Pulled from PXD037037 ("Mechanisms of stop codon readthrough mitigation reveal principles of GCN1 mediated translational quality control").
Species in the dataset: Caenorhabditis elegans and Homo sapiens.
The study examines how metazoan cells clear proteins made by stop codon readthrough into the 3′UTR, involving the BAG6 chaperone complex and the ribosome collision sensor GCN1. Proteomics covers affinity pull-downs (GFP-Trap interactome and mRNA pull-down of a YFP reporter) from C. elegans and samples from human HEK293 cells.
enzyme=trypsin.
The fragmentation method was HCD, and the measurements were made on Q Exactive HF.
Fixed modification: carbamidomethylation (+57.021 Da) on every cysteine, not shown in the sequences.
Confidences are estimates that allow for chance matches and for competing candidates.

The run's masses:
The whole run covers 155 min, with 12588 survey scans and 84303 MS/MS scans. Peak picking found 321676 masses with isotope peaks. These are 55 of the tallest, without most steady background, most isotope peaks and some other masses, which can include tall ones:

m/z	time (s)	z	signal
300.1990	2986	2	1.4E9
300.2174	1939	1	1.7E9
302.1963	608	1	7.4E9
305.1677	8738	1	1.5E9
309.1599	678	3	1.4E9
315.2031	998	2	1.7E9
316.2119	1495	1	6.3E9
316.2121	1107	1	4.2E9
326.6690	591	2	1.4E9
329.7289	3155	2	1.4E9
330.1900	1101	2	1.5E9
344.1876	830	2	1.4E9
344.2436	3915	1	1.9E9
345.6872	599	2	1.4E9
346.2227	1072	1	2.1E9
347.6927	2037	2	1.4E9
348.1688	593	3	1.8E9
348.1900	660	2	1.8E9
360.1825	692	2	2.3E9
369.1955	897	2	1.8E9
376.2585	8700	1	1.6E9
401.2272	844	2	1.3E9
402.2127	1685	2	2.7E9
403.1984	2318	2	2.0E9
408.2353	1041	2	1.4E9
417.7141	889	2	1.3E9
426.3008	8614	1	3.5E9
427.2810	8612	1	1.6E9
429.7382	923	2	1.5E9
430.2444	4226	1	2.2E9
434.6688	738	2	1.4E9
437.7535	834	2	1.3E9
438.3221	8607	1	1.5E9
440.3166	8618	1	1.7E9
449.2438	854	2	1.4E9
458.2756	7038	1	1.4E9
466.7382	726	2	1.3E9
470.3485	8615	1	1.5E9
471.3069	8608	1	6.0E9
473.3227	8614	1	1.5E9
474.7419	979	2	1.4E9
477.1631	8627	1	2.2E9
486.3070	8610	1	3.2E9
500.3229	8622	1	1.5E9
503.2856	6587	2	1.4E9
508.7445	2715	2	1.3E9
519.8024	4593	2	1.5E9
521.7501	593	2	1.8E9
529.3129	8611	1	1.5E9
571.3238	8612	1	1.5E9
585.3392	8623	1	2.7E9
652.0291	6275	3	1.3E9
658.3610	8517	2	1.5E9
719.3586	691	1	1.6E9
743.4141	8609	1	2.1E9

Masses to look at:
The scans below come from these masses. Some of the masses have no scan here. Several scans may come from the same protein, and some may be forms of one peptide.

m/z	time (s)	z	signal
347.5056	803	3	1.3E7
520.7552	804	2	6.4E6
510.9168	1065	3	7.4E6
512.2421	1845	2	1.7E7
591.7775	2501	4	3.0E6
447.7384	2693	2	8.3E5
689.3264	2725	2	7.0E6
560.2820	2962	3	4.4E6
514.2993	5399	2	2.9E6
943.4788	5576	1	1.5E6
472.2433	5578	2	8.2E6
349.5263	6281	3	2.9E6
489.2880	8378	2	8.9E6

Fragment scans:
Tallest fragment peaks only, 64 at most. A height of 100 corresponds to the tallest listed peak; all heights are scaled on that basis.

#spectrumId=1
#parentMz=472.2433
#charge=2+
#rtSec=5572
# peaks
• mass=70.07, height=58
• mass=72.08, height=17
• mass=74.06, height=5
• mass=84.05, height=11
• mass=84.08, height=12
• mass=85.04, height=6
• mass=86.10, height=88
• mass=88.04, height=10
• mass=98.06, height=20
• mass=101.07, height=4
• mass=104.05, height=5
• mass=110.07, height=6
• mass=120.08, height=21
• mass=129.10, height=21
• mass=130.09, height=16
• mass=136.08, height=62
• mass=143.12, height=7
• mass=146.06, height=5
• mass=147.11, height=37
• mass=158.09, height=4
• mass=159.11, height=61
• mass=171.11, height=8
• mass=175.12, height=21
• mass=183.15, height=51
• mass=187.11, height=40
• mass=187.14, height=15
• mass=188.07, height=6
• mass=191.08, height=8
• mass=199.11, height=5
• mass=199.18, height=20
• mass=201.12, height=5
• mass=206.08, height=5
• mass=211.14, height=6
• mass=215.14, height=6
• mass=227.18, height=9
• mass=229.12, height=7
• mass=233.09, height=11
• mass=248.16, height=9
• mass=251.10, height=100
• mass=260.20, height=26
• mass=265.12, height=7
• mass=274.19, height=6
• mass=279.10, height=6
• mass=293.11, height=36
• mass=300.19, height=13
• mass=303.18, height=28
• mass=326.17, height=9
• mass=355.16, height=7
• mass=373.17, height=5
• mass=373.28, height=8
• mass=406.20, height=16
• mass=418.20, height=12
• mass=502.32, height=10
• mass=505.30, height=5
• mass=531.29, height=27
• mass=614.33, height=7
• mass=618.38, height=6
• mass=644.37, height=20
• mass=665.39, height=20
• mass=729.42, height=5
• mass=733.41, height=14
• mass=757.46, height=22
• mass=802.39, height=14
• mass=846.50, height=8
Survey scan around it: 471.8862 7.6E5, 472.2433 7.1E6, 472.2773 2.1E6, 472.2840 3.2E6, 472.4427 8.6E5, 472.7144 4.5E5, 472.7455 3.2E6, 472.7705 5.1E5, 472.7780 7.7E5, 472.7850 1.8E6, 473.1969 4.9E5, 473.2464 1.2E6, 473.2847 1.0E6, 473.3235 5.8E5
Peaks accounted for:
m/z 147.11: y1
m/z 260.20: y2
m/z 373.28: y3
m/z 502.32: y4
m/z 665.39: y5
m/z 279.10: b2
m/z 129.10: y1-H2O
m/z 130.09: y1-NH3
m/z 88.04: a1
m/z 251.10: a2
m/z 406.20: internal-YEI
m/z 84.05: immonium E-H2O
m/z 84.08: immonium K-NH3
m/z 86.10: immonium L/I
m/z 136.08: immonium Y
First choice: DYYEILK - 98%
From: DnaJ homolog subfamily B member 1 (dnj-1, Q17438)
Apparently also in the isolation window: SVLLLDAGR (2+, m/z 472.28): y1 175.12, b2 187.11, b3 300.19, y3 303.18, y4 418.20, y5 531.29, y6 644.37, y7 757.46

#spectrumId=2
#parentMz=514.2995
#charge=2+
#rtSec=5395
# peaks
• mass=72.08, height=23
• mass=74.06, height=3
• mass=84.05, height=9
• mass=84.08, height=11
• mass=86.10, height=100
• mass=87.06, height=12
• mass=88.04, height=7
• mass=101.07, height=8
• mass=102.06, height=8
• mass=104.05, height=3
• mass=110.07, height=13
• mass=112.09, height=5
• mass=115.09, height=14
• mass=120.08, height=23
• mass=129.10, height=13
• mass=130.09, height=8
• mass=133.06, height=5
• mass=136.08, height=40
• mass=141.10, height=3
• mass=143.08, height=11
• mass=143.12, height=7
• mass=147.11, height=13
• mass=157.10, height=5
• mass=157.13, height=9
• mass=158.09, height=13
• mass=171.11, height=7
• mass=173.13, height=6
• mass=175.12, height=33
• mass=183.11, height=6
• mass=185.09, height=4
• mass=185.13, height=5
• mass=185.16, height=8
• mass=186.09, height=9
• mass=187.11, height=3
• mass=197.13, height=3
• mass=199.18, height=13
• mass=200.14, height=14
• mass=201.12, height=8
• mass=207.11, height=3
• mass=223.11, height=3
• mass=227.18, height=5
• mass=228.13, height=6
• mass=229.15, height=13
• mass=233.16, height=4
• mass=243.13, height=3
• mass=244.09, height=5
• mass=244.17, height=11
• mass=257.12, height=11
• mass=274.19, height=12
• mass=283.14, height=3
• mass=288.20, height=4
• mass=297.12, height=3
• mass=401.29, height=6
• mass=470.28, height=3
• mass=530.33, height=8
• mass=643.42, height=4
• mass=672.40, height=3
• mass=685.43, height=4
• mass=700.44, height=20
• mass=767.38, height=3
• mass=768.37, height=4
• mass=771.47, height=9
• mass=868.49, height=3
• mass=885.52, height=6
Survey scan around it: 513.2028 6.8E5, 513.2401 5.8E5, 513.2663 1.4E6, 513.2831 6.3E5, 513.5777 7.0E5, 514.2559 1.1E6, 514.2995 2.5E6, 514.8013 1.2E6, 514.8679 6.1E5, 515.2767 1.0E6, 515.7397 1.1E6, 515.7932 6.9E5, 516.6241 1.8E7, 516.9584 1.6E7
Peaks accounted for:
m/z 175.12: y1
m/z 288.20: y2
m/z 401.29: y3
m/z 530.33: y4
m/z 643.42: y5
m/z 700.44: y6
m/z 771.47: y7
m/z 885.52: y8
m/z 143.08: b2
m/z 257.12: b3
m/z 158.09: y1-NH3
m/z 868.49: y8-NH3
m/z 115.09: a2
m/z 84.05: immonium E-H2O
m/z 86.10: immonium L/I
m/z 87.06: immonium N
m/z 102.06: immonium E
m/z 112.09: immonium R-NH3
First choice: AANAGLELLR - 99%
From: Protein bicaudal D homolog (bicd-1, V6CJ04)

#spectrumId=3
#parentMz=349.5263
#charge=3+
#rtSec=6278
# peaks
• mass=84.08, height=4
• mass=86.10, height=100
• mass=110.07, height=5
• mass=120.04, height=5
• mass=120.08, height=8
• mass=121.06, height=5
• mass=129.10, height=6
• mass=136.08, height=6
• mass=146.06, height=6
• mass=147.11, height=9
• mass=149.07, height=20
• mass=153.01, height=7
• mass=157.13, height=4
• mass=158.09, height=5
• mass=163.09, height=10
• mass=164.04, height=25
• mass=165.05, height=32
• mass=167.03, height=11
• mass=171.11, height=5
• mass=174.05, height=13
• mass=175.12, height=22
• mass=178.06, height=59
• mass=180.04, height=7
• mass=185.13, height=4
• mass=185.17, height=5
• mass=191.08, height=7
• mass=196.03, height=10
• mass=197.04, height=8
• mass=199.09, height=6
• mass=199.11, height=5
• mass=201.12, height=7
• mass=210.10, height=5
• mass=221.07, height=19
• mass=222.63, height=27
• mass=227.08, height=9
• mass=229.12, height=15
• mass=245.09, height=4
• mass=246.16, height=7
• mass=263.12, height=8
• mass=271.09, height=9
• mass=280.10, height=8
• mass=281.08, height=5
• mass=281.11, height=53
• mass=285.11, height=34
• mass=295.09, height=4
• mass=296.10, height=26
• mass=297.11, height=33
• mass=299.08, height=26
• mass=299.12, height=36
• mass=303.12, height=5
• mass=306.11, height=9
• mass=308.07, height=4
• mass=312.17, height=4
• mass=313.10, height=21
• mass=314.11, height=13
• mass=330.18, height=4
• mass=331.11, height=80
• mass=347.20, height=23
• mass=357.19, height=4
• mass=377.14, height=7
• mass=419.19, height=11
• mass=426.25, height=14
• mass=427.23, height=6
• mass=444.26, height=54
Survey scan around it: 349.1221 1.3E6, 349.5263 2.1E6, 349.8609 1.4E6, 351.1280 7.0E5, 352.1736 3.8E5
Peaks accounted for:
m/z 175.12: y1
m/z 419.19: y3
m/z 210.10: y3 2+
m/z 444.26: b4
m/z 222.63: b4 2+
m/z 158.09: y1-NH3
m/z 426.25: b4-H2O
m/z 427.23: b4-NH3
m/z 86.10: immonium L/I
First choice: SVRTLAEDR - 65%
From: Protein rpi-1 (rpi-1, Q69Z08), if the peptide is right

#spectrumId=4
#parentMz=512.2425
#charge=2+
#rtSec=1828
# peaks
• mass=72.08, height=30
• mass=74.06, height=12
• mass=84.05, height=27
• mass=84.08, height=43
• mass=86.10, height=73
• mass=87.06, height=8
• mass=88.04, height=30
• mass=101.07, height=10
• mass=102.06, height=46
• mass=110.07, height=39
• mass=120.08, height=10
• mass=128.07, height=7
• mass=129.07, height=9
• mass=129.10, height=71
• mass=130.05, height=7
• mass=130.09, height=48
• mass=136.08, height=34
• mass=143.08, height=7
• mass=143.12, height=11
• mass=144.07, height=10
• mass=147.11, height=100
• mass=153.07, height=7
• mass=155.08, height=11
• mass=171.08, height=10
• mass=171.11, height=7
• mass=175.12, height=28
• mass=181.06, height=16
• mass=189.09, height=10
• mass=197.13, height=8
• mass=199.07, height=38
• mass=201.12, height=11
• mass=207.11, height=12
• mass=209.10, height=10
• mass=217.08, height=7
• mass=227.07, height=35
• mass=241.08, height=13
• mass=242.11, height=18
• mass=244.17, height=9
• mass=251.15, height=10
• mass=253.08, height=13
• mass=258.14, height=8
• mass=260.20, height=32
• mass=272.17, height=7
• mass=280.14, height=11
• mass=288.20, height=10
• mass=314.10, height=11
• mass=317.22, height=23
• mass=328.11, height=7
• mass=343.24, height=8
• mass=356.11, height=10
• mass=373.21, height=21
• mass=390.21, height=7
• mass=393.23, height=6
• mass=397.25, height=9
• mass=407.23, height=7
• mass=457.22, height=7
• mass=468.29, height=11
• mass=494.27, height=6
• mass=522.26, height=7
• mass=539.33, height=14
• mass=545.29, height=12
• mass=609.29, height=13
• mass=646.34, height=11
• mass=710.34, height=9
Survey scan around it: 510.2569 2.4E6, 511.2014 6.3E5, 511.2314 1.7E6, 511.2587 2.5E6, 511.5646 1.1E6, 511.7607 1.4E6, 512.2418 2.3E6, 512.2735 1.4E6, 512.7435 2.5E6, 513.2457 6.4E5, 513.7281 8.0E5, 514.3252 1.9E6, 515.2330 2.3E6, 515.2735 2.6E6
Peaks accounted for:
m/z 147.11: y1
m/z 260.20: y2
m/z 397.25: y3
m/z 468.29: y4
m/z 539.33: y5
m/z 227.07: b2
m/z 356.11: b3
m/z 129.10: y1-H2O
m/z 130.09: y1-NH3
m/z 390.21: y7-H2O 2+
m/z 84.05: a1
m/z 199.07: a2
m/z 328.11: a3
m/z 280.14: internal-AAH
m/z 393.23: internal-AAHI
m/z 84.08: immonium K-NH3
m/z 86.10: immonium L/I
m/z 88.04: immonium D
m/z 101.07: immonium Q
m/z 102.06: immonium E
m/z 110.07: immonium H
First choice: (-17.03)-QDEEAAHIK - 99%
From: Endoplasmic reticulum-Golgi intermediate compartment protein 2 (ergi-2, G5EEW1)

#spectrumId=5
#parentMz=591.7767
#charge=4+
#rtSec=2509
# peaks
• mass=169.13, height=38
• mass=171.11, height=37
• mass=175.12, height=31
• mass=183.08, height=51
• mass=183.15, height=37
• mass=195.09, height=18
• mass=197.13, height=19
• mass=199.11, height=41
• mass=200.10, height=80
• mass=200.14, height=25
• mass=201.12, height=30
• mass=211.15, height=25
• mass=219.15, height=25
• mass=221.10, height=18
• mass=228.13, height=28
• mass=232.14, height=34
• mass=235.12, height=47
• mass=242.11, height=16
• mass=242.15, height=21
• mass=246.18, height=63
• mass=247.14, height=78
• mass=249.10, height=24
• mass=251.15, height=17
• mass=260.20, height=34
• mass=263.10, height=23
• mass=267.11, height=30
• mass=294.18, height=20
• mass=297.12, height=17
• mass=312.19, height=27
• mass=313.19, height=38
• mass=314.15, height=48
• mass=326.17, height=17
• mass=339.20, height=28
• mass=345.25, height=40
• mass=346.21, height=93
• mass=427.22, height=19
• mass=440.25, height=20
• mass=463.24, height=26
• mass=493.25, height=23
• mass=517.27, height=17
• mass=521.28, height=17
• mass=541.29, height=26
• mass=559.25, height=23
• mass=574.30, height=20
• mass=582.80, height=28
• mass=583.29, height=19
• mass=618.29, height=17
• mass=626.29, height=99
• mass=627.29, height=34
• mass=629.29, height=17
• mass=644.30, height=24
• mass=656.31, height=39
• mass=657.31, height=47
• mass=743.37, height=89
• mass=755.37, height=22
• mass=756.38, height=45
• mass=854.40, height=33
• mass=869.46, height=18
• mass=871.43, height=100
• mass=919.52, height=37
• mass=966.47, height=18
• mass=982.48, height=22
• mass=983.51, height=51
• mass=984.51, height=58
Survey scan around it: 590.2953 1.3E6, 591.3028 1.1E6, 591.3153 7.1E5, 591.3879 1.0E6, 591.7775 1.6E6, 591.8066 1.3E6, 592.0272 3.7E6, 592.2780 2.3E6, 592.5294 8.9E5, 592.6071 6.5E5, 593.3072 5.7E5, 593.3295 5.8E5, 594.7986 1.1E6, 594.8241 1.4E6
Peaks accounted for: no assignments
First choice: no reliable match

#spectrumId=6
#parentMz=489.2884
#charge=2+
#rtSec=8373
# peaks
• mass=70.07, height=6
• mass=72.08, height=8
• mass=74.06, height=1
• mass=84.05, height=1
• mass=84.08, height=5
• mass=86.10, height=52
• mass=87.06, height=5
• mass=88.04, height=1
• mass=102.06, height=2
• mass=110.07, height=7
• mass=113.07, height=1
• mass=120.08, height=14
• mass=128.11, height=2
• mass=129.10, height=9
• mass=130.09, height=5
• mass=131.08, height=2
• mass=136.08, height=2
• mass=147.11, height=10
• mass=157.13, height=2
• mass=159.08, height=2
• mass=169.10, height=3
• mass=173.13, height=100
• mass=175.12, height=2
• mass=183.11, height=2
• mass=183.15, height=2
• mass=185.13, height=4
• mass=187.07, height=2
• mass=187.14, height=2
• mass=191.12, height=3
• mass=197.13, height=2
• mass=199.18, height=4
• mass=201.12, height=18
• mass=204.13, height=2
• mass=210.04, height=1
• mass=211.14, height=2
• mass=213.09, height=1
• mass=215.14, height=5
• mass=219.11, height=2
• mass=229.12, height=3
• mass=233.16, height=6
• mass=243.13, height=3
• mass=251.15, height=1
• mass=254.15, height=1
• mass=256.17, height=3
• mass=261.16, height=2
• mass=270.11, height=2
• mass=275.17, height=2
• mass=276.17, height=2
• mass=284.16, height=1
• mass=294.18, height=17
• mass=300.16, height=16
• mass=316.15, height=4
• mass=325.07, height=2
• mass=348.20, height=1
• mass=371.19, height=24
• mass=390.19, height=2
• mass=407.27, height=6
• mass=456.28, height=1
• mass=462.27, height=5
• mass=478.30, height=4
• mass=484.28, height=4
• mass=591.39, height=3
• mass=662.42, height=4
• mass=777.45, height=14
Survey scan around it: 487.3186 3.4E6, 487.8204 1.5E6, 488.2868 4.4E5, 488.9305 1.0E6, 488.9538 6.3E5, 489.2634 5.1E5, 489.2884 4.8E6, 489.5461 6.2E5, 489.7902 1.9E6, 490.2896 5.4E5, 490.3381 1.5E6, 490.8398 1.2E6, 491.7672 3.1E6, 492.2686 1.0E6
Peaks accounted for:
m/z 147.11: y1
m/z 294.18: y2
m/z 407.27: y3
m/z 478.30: y4
m/z 591.39: y5
m/z 662.42: y6
m/z 777.45: y7
m/z 201.12: b2
m/z 316.15: b3
m/z 129.10: y1-H2O
m/z 130.09: y1-NH3
m/z 276.17: y2-H2O
m/z 183.11: b2-H2O
m/z 173.13: a2
m/z 157.13: internal-AL-CO
m/z 159.08: internal-DA-CO
m/z 185.13: internal-AL
m/z 187.07: internal-DA
m/z 229.12: internal-LD
m/z 233.16: internal-IF-CO
m/z 256.17: internal-ALA
m/z 261.16: internal-IF
m/z 300.16: internal-LDA
m/z 371.19: internal-DALA
m/z 84.08: immonium K-NH3
m/z 86.10: immonium L/I
m/z 88.04: immonium D
m/z 120.08: immonium F
First choice: SLDALAIFK - 99%
From: Beta-lactamase-related domain-containing protein (lact-9, O62481)

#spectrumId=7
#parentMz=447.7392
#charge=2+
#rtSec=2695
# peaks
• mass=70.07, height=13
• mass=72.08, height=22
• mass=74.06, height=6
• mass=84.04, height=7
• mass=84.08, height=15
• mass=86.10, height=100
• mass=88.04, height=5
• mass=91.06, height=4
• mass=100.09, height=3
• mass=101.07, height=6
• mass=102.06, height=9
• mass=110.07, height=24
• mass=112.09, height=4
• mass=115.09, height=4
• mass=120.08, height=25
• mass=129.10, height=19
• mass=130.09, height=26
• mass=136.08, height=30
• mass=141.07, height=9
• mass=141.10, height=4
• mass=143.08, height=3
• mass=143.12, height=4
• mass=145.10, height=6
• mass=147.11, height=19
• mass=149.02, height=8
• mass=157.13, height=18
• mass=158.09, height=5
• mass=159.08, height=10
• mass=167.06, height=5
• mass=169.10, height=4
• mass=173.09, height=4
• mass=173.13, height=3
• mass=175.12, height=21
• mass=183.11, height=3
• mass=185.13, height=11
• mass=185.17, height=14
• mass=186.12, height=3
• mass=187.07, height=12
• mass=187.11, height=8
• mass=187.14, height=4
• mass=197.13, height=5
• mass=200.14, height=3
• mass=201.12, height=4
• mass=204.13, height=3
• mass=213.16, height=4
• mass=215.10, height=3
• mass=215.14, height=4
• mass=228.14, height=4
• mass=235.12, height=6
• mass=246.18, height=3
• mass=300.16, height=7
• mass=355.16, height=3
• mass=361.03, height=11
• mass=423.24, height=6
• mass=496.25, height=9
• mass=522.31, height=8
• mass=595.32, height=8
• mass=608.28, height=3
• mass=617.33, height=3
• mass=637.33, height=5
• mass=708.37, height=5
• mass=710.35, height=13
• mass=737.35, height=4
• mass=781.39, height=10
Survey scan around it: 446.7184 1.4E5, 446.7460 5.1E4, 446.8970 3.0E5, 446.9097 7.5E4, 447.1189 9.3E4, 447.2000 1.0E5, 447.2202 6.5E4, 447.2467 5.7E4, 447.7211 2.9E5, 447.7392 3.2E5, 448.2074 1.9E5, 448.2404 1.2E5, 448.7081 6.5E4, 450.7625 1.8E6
Peaks accounted for:
m/z 175.12: y1
m/z 496.25: y4
m/z 595.32: y5
m/z 710.35: y6
m/z 781.39: y7
m/z 185.13: b2
m/z 300.16: b3
m/z 158.09: y1-NH3
m/z 157.13: a2
m/z 141.07: internal-AS-H2O
m/z 159.08: internal-AS
m/z 187.07: internal-AD
m/z 187.11: internal-DV-CO
m/z 215.10: internal-DV
m/z 72.08: immonium V
m/z 86.10: immonium L/I
m/z 88.04: immonium D
m/z 112.09: immonium R-NH3
m/z 136.08: immonium Y
First choice: IADVASYR - 99%
From: Aminopeptidase (CELE_R03G8.6, Q9XVV9)

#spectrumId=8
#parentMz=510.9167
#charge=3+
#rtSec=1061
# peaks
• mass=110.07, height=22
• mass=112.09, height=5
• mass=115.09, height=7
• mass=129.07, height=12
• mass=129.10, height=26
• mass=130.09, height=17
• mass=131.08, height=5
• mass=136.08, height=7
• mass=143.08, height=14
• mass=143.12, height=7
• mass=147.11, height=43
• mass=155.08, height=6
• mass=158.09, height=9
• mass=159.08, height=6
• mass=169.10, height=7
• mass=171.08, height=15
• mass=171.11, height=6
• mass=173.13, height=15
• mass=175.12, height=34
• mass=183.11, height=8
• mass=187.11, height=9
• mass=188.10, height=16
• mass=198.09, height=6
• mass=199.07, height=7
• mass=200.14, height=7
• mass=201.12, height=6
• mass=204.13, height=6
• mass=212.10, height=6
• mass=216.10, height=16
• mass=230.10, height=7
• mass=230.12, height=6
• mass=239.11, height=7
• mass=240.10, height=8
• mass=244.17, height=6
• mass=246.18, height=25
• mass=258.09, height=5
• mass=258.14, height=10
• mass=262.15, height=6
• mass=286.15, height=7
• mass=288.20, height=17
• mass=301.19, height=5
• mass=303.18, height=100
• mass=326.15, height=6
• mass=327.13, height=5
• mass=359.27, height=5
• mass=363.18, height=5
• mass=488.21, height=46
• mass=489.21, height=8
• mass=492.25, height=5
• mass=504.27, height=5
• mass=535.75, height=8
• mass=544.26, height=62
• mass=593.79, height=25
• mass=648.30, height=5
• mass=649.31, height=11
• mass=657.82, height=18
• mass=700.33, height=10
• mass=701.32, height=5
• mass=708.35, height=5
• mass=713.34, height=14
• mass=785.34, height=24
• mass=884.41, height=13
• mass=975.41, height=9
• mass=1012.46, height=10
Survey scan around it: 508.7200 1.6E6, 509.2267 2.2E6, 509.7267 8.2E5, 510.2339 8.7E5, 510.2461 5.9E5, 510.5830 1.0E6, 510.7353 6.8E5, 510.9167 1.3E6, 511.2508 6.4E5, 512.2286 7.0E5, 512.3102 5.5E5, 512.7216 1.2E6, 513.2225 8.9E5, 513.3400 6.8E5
Peaks accounted for: no assignments
First choice: no peptide assigned

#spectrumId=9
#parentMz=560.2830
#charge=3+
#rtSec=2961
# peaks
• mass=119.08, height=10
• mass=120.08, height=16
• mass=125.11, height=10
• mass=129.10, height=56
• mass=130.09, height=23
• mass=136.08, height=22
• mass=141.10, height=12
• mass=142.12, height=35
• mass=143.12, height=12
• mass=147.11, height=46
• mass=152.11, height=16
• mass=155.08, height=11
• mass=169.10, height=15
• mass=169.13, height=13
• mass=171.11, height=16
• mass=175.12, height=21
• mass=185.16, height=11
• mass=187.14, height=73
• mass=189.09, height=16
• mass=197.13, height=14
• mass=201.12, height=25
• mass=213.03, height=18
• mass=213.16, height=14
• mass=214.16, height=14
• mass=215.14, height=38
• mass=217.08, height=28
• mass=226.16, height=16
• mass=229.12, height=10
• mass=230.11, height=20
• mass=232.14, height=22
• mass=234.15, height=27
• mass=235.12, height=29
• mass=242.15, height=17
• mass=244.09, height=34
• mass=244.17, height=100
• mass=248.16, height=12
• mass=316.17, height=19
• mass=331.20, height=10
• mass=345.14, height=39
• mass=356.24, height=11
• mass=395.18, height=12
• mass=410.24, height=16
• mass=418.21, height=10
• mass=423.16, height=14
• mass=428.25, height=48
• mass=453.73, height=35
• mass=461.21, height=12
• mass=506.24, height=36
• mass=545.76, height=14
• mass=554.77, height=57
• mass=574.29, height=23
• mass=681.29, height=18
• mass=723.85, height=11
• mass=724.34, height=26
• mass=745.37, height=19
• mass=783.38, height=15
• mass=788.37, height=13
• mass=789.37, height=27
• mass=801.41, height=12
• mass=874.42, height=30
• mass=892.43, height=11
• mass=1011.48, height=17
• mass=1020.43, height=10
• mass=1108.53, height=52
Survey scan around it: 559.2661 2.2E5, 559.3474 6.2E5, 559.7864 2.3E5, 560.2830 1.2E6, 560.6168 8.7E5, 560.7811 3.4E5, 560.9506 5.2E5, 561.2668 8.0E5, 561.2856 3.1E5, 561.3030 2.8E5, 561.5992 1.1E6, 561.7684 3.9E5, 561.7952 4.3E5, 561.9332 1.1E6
Peaks accounted for:
m/z 147.11: y1
m/z 244.17: y2
m/z 331.20: y3
m/z 428.25: y4
m/z 745.37: y7
m/z 874.42: y8
m/z 1011.48: y9
m/z 506.24: y9 2+
m/z 1108.53: y10
m/z 554.77: y10 2+
m/z 783.38: y14 2+
m/z 215.14: b2
m/z 129.10: y1-H2O
m/z 130.09: y1-NH3
m/z 226.16: y2-H2O
m/z 410.24: y4-H2O
m/z 545.76: y10-H2O 2+
m/z 723.85: y13-H2O 2+
m/z 724.34: y13-NH3 2+
m/z 197.13: b2-H2O
m/z 187.14: a2
m/z 189.09: internal-TS
m/z 201.12: internal-DL-CO
m/z 217.08: internal-SE
m/z 229.12: internal-DL
m/z 230.11: internal-TQ
m/z 235.12: internal-PH
m/z 244.09: internal-QD
m/z 345.14: internal-TQD
m/z 681.29: internal-PHETSE
First choice: LTQDLPHETSEPSPK - 99%
From: Phosphoinositide phospholipase C (CELE_R06B9.5, Q9U397)

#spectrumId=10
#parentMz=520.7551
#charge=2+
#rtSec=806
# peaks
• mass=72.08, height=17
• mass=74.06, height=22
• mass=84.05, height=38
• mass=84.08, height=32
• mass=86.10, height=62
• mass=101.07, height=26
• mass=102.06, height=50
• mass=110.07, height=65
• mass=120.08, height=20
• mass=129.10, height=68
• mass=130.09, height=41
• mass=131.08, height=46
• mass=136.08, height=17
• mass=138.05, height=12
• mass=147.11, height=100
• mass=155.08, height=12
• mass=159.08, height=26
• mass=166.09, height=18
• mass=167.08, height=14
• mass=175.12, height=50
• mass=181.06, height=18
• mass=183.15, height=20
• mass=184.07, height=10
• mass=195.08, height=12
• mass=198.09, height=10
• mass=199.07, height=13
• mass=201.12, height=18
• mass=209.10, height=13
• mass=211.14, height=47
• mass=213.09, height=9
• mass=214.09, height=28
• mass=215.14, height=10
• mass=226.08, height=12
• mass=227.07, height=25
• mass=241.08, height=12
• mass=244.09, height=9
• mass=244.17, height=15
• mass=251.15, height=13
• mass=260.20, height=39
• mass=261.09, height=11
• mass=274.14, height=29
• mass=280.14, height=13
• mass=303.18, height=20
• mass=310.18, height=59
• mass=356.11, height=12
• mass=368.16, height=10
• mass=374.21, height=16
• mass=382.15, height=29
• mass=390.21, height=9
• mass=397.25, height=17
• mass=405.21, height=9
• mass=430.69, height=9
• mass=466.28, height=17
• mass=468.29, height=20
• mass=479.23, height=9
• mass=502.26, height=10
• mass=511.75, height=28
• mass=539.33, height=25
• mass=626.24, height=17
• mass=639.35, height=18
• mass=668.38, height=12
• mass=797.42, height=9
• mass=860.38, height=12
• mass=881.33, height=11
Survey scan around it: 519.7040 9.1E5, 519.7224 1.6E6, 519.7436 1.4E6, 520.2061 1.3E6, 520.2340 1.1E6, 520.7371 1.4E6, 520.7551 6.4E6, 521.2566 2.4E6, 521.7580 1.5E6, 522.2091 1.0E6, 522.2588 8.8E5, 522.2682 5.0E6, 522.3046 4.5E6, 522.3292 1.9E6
Against scan 4, the neutral mass is about 17.03 Da heavier. Shared peaks include that scan's y1, y2, y3, y4 and y5. Moved by the same mass: that scan's b2 to 244.09.
Peaks accounted for:
m/z 147.11: y1
m/z 260.20: y2
m/z 397.25: y3
m/z 468.29: y4
m/z 539.33: y5
m/z 668.38: y6
m/z 797.42: y7
m/z 244.09: b2
m/z 129.10: y1-H2O
m/z 130.09: y1-NH3
m/z 390.21: y7-H2O 2+
m/z 226.08: b2-H2O
m/z 227.07: b2-NH3
m/z 356.11: b3-NH3
m/z 626.24: b6-H2O
m/z 382.15: b7-H2O 2+
m/z 101.07: a1
m/z 511.75: precursor-H2O 2+
m/z 280.14: internal-AAH
m/z 84.05: immonium E-H2O
m/z 84.08: immonium K-NH3
m/z 86.10: immonium L/I
m/z 102.06: immonium E
m/z 110.07: immonium H
First choice: QDEEAAHIK - 99%
From: Endoplasmic reticulum-Golgi intermediate compartment protein 2 (ergi-2, G5EEW1)

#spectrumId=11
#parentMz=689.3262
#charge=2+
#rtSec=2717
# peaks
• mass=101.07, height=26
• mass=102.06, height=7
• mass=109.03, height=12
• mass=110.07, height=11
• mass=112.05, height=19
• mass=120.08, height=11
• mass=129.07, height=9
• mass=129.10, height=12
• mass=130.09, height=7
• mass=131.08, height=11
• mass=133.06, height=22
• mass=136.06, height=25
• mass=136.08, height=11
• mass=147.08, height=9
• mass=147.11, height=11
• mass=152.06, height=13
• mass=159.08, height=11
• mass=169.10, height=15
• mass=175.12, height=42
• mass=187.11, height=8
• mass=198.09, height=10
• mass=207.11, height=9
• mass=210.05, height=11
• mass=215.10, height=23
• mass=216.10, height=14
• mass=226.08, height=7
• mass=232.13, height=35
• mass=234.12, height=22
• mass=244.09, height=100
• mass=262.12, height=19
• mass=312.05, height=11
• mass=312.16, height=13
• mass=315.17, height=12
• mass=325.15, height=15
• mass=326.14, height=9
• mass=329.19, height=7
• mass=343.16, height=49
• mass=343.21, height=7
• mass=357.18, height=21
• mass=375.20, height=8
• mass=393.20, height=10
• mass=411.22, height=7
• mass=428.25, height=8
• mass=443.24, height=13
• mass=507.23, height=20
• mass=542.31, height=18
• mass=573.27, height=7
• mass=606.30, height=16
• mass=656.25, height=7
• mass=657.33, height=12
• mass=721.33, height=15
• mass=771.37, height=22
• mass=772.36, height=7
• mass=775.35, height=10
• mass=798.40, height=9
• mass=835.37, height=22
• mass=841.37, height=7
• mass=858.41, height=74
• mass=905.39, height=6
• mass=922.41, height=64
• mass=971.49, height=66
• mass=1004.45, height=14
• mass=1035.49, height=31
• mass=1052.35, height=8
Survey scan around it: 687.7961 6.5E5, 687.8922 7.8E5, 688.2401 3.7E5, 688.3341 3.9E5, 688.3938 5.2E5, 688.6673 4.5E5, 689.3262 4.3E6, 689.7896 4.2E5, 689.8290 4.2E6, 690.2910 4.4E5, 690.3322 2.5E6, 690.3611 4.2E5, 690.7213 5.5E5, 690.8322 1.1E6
Peaks accounted for: no assignments
First choice: no peptide assigned

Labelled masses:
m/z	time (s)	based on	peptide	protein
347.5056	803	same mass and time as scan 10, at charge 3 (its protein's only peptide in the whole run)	QDEEAAHIK	ergi-2 (rests on one peptide)
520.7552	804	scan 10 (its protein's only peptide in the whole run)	QDEEAAHIK	ergi-2 (rests on one peptide)
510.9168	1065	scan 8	no label	-
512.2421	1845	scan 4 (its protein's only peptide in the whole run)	(-17.03)-QDEEAAHIK	ergi-2 (rests on one peptide)
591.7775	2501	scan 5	no label	-
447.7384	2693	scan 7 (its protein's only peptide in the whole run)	IADVASYR	Aminopeptidase (Q9XVV9) (rests on one peptide)
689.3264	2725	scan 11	no label	-
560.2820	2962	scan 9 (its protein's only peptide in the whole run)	LTQDLPHETSEPSPK	Phosphoinositide phospholipase C (Q9U397) (rests on one peptide)
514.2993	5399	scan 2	AANAGLELLR	bicd-1
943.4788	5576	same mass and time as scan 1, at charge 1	DYYEILK	dnj-1
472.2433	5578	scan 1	DYYEILK	dnj-1
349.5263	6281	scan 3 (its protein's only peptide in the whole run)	SVRTLAEDR (uncertain)	rpi-1, if the peptide is right (rests on one peptide)
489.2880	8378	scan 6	SLDALAIFK	lact-9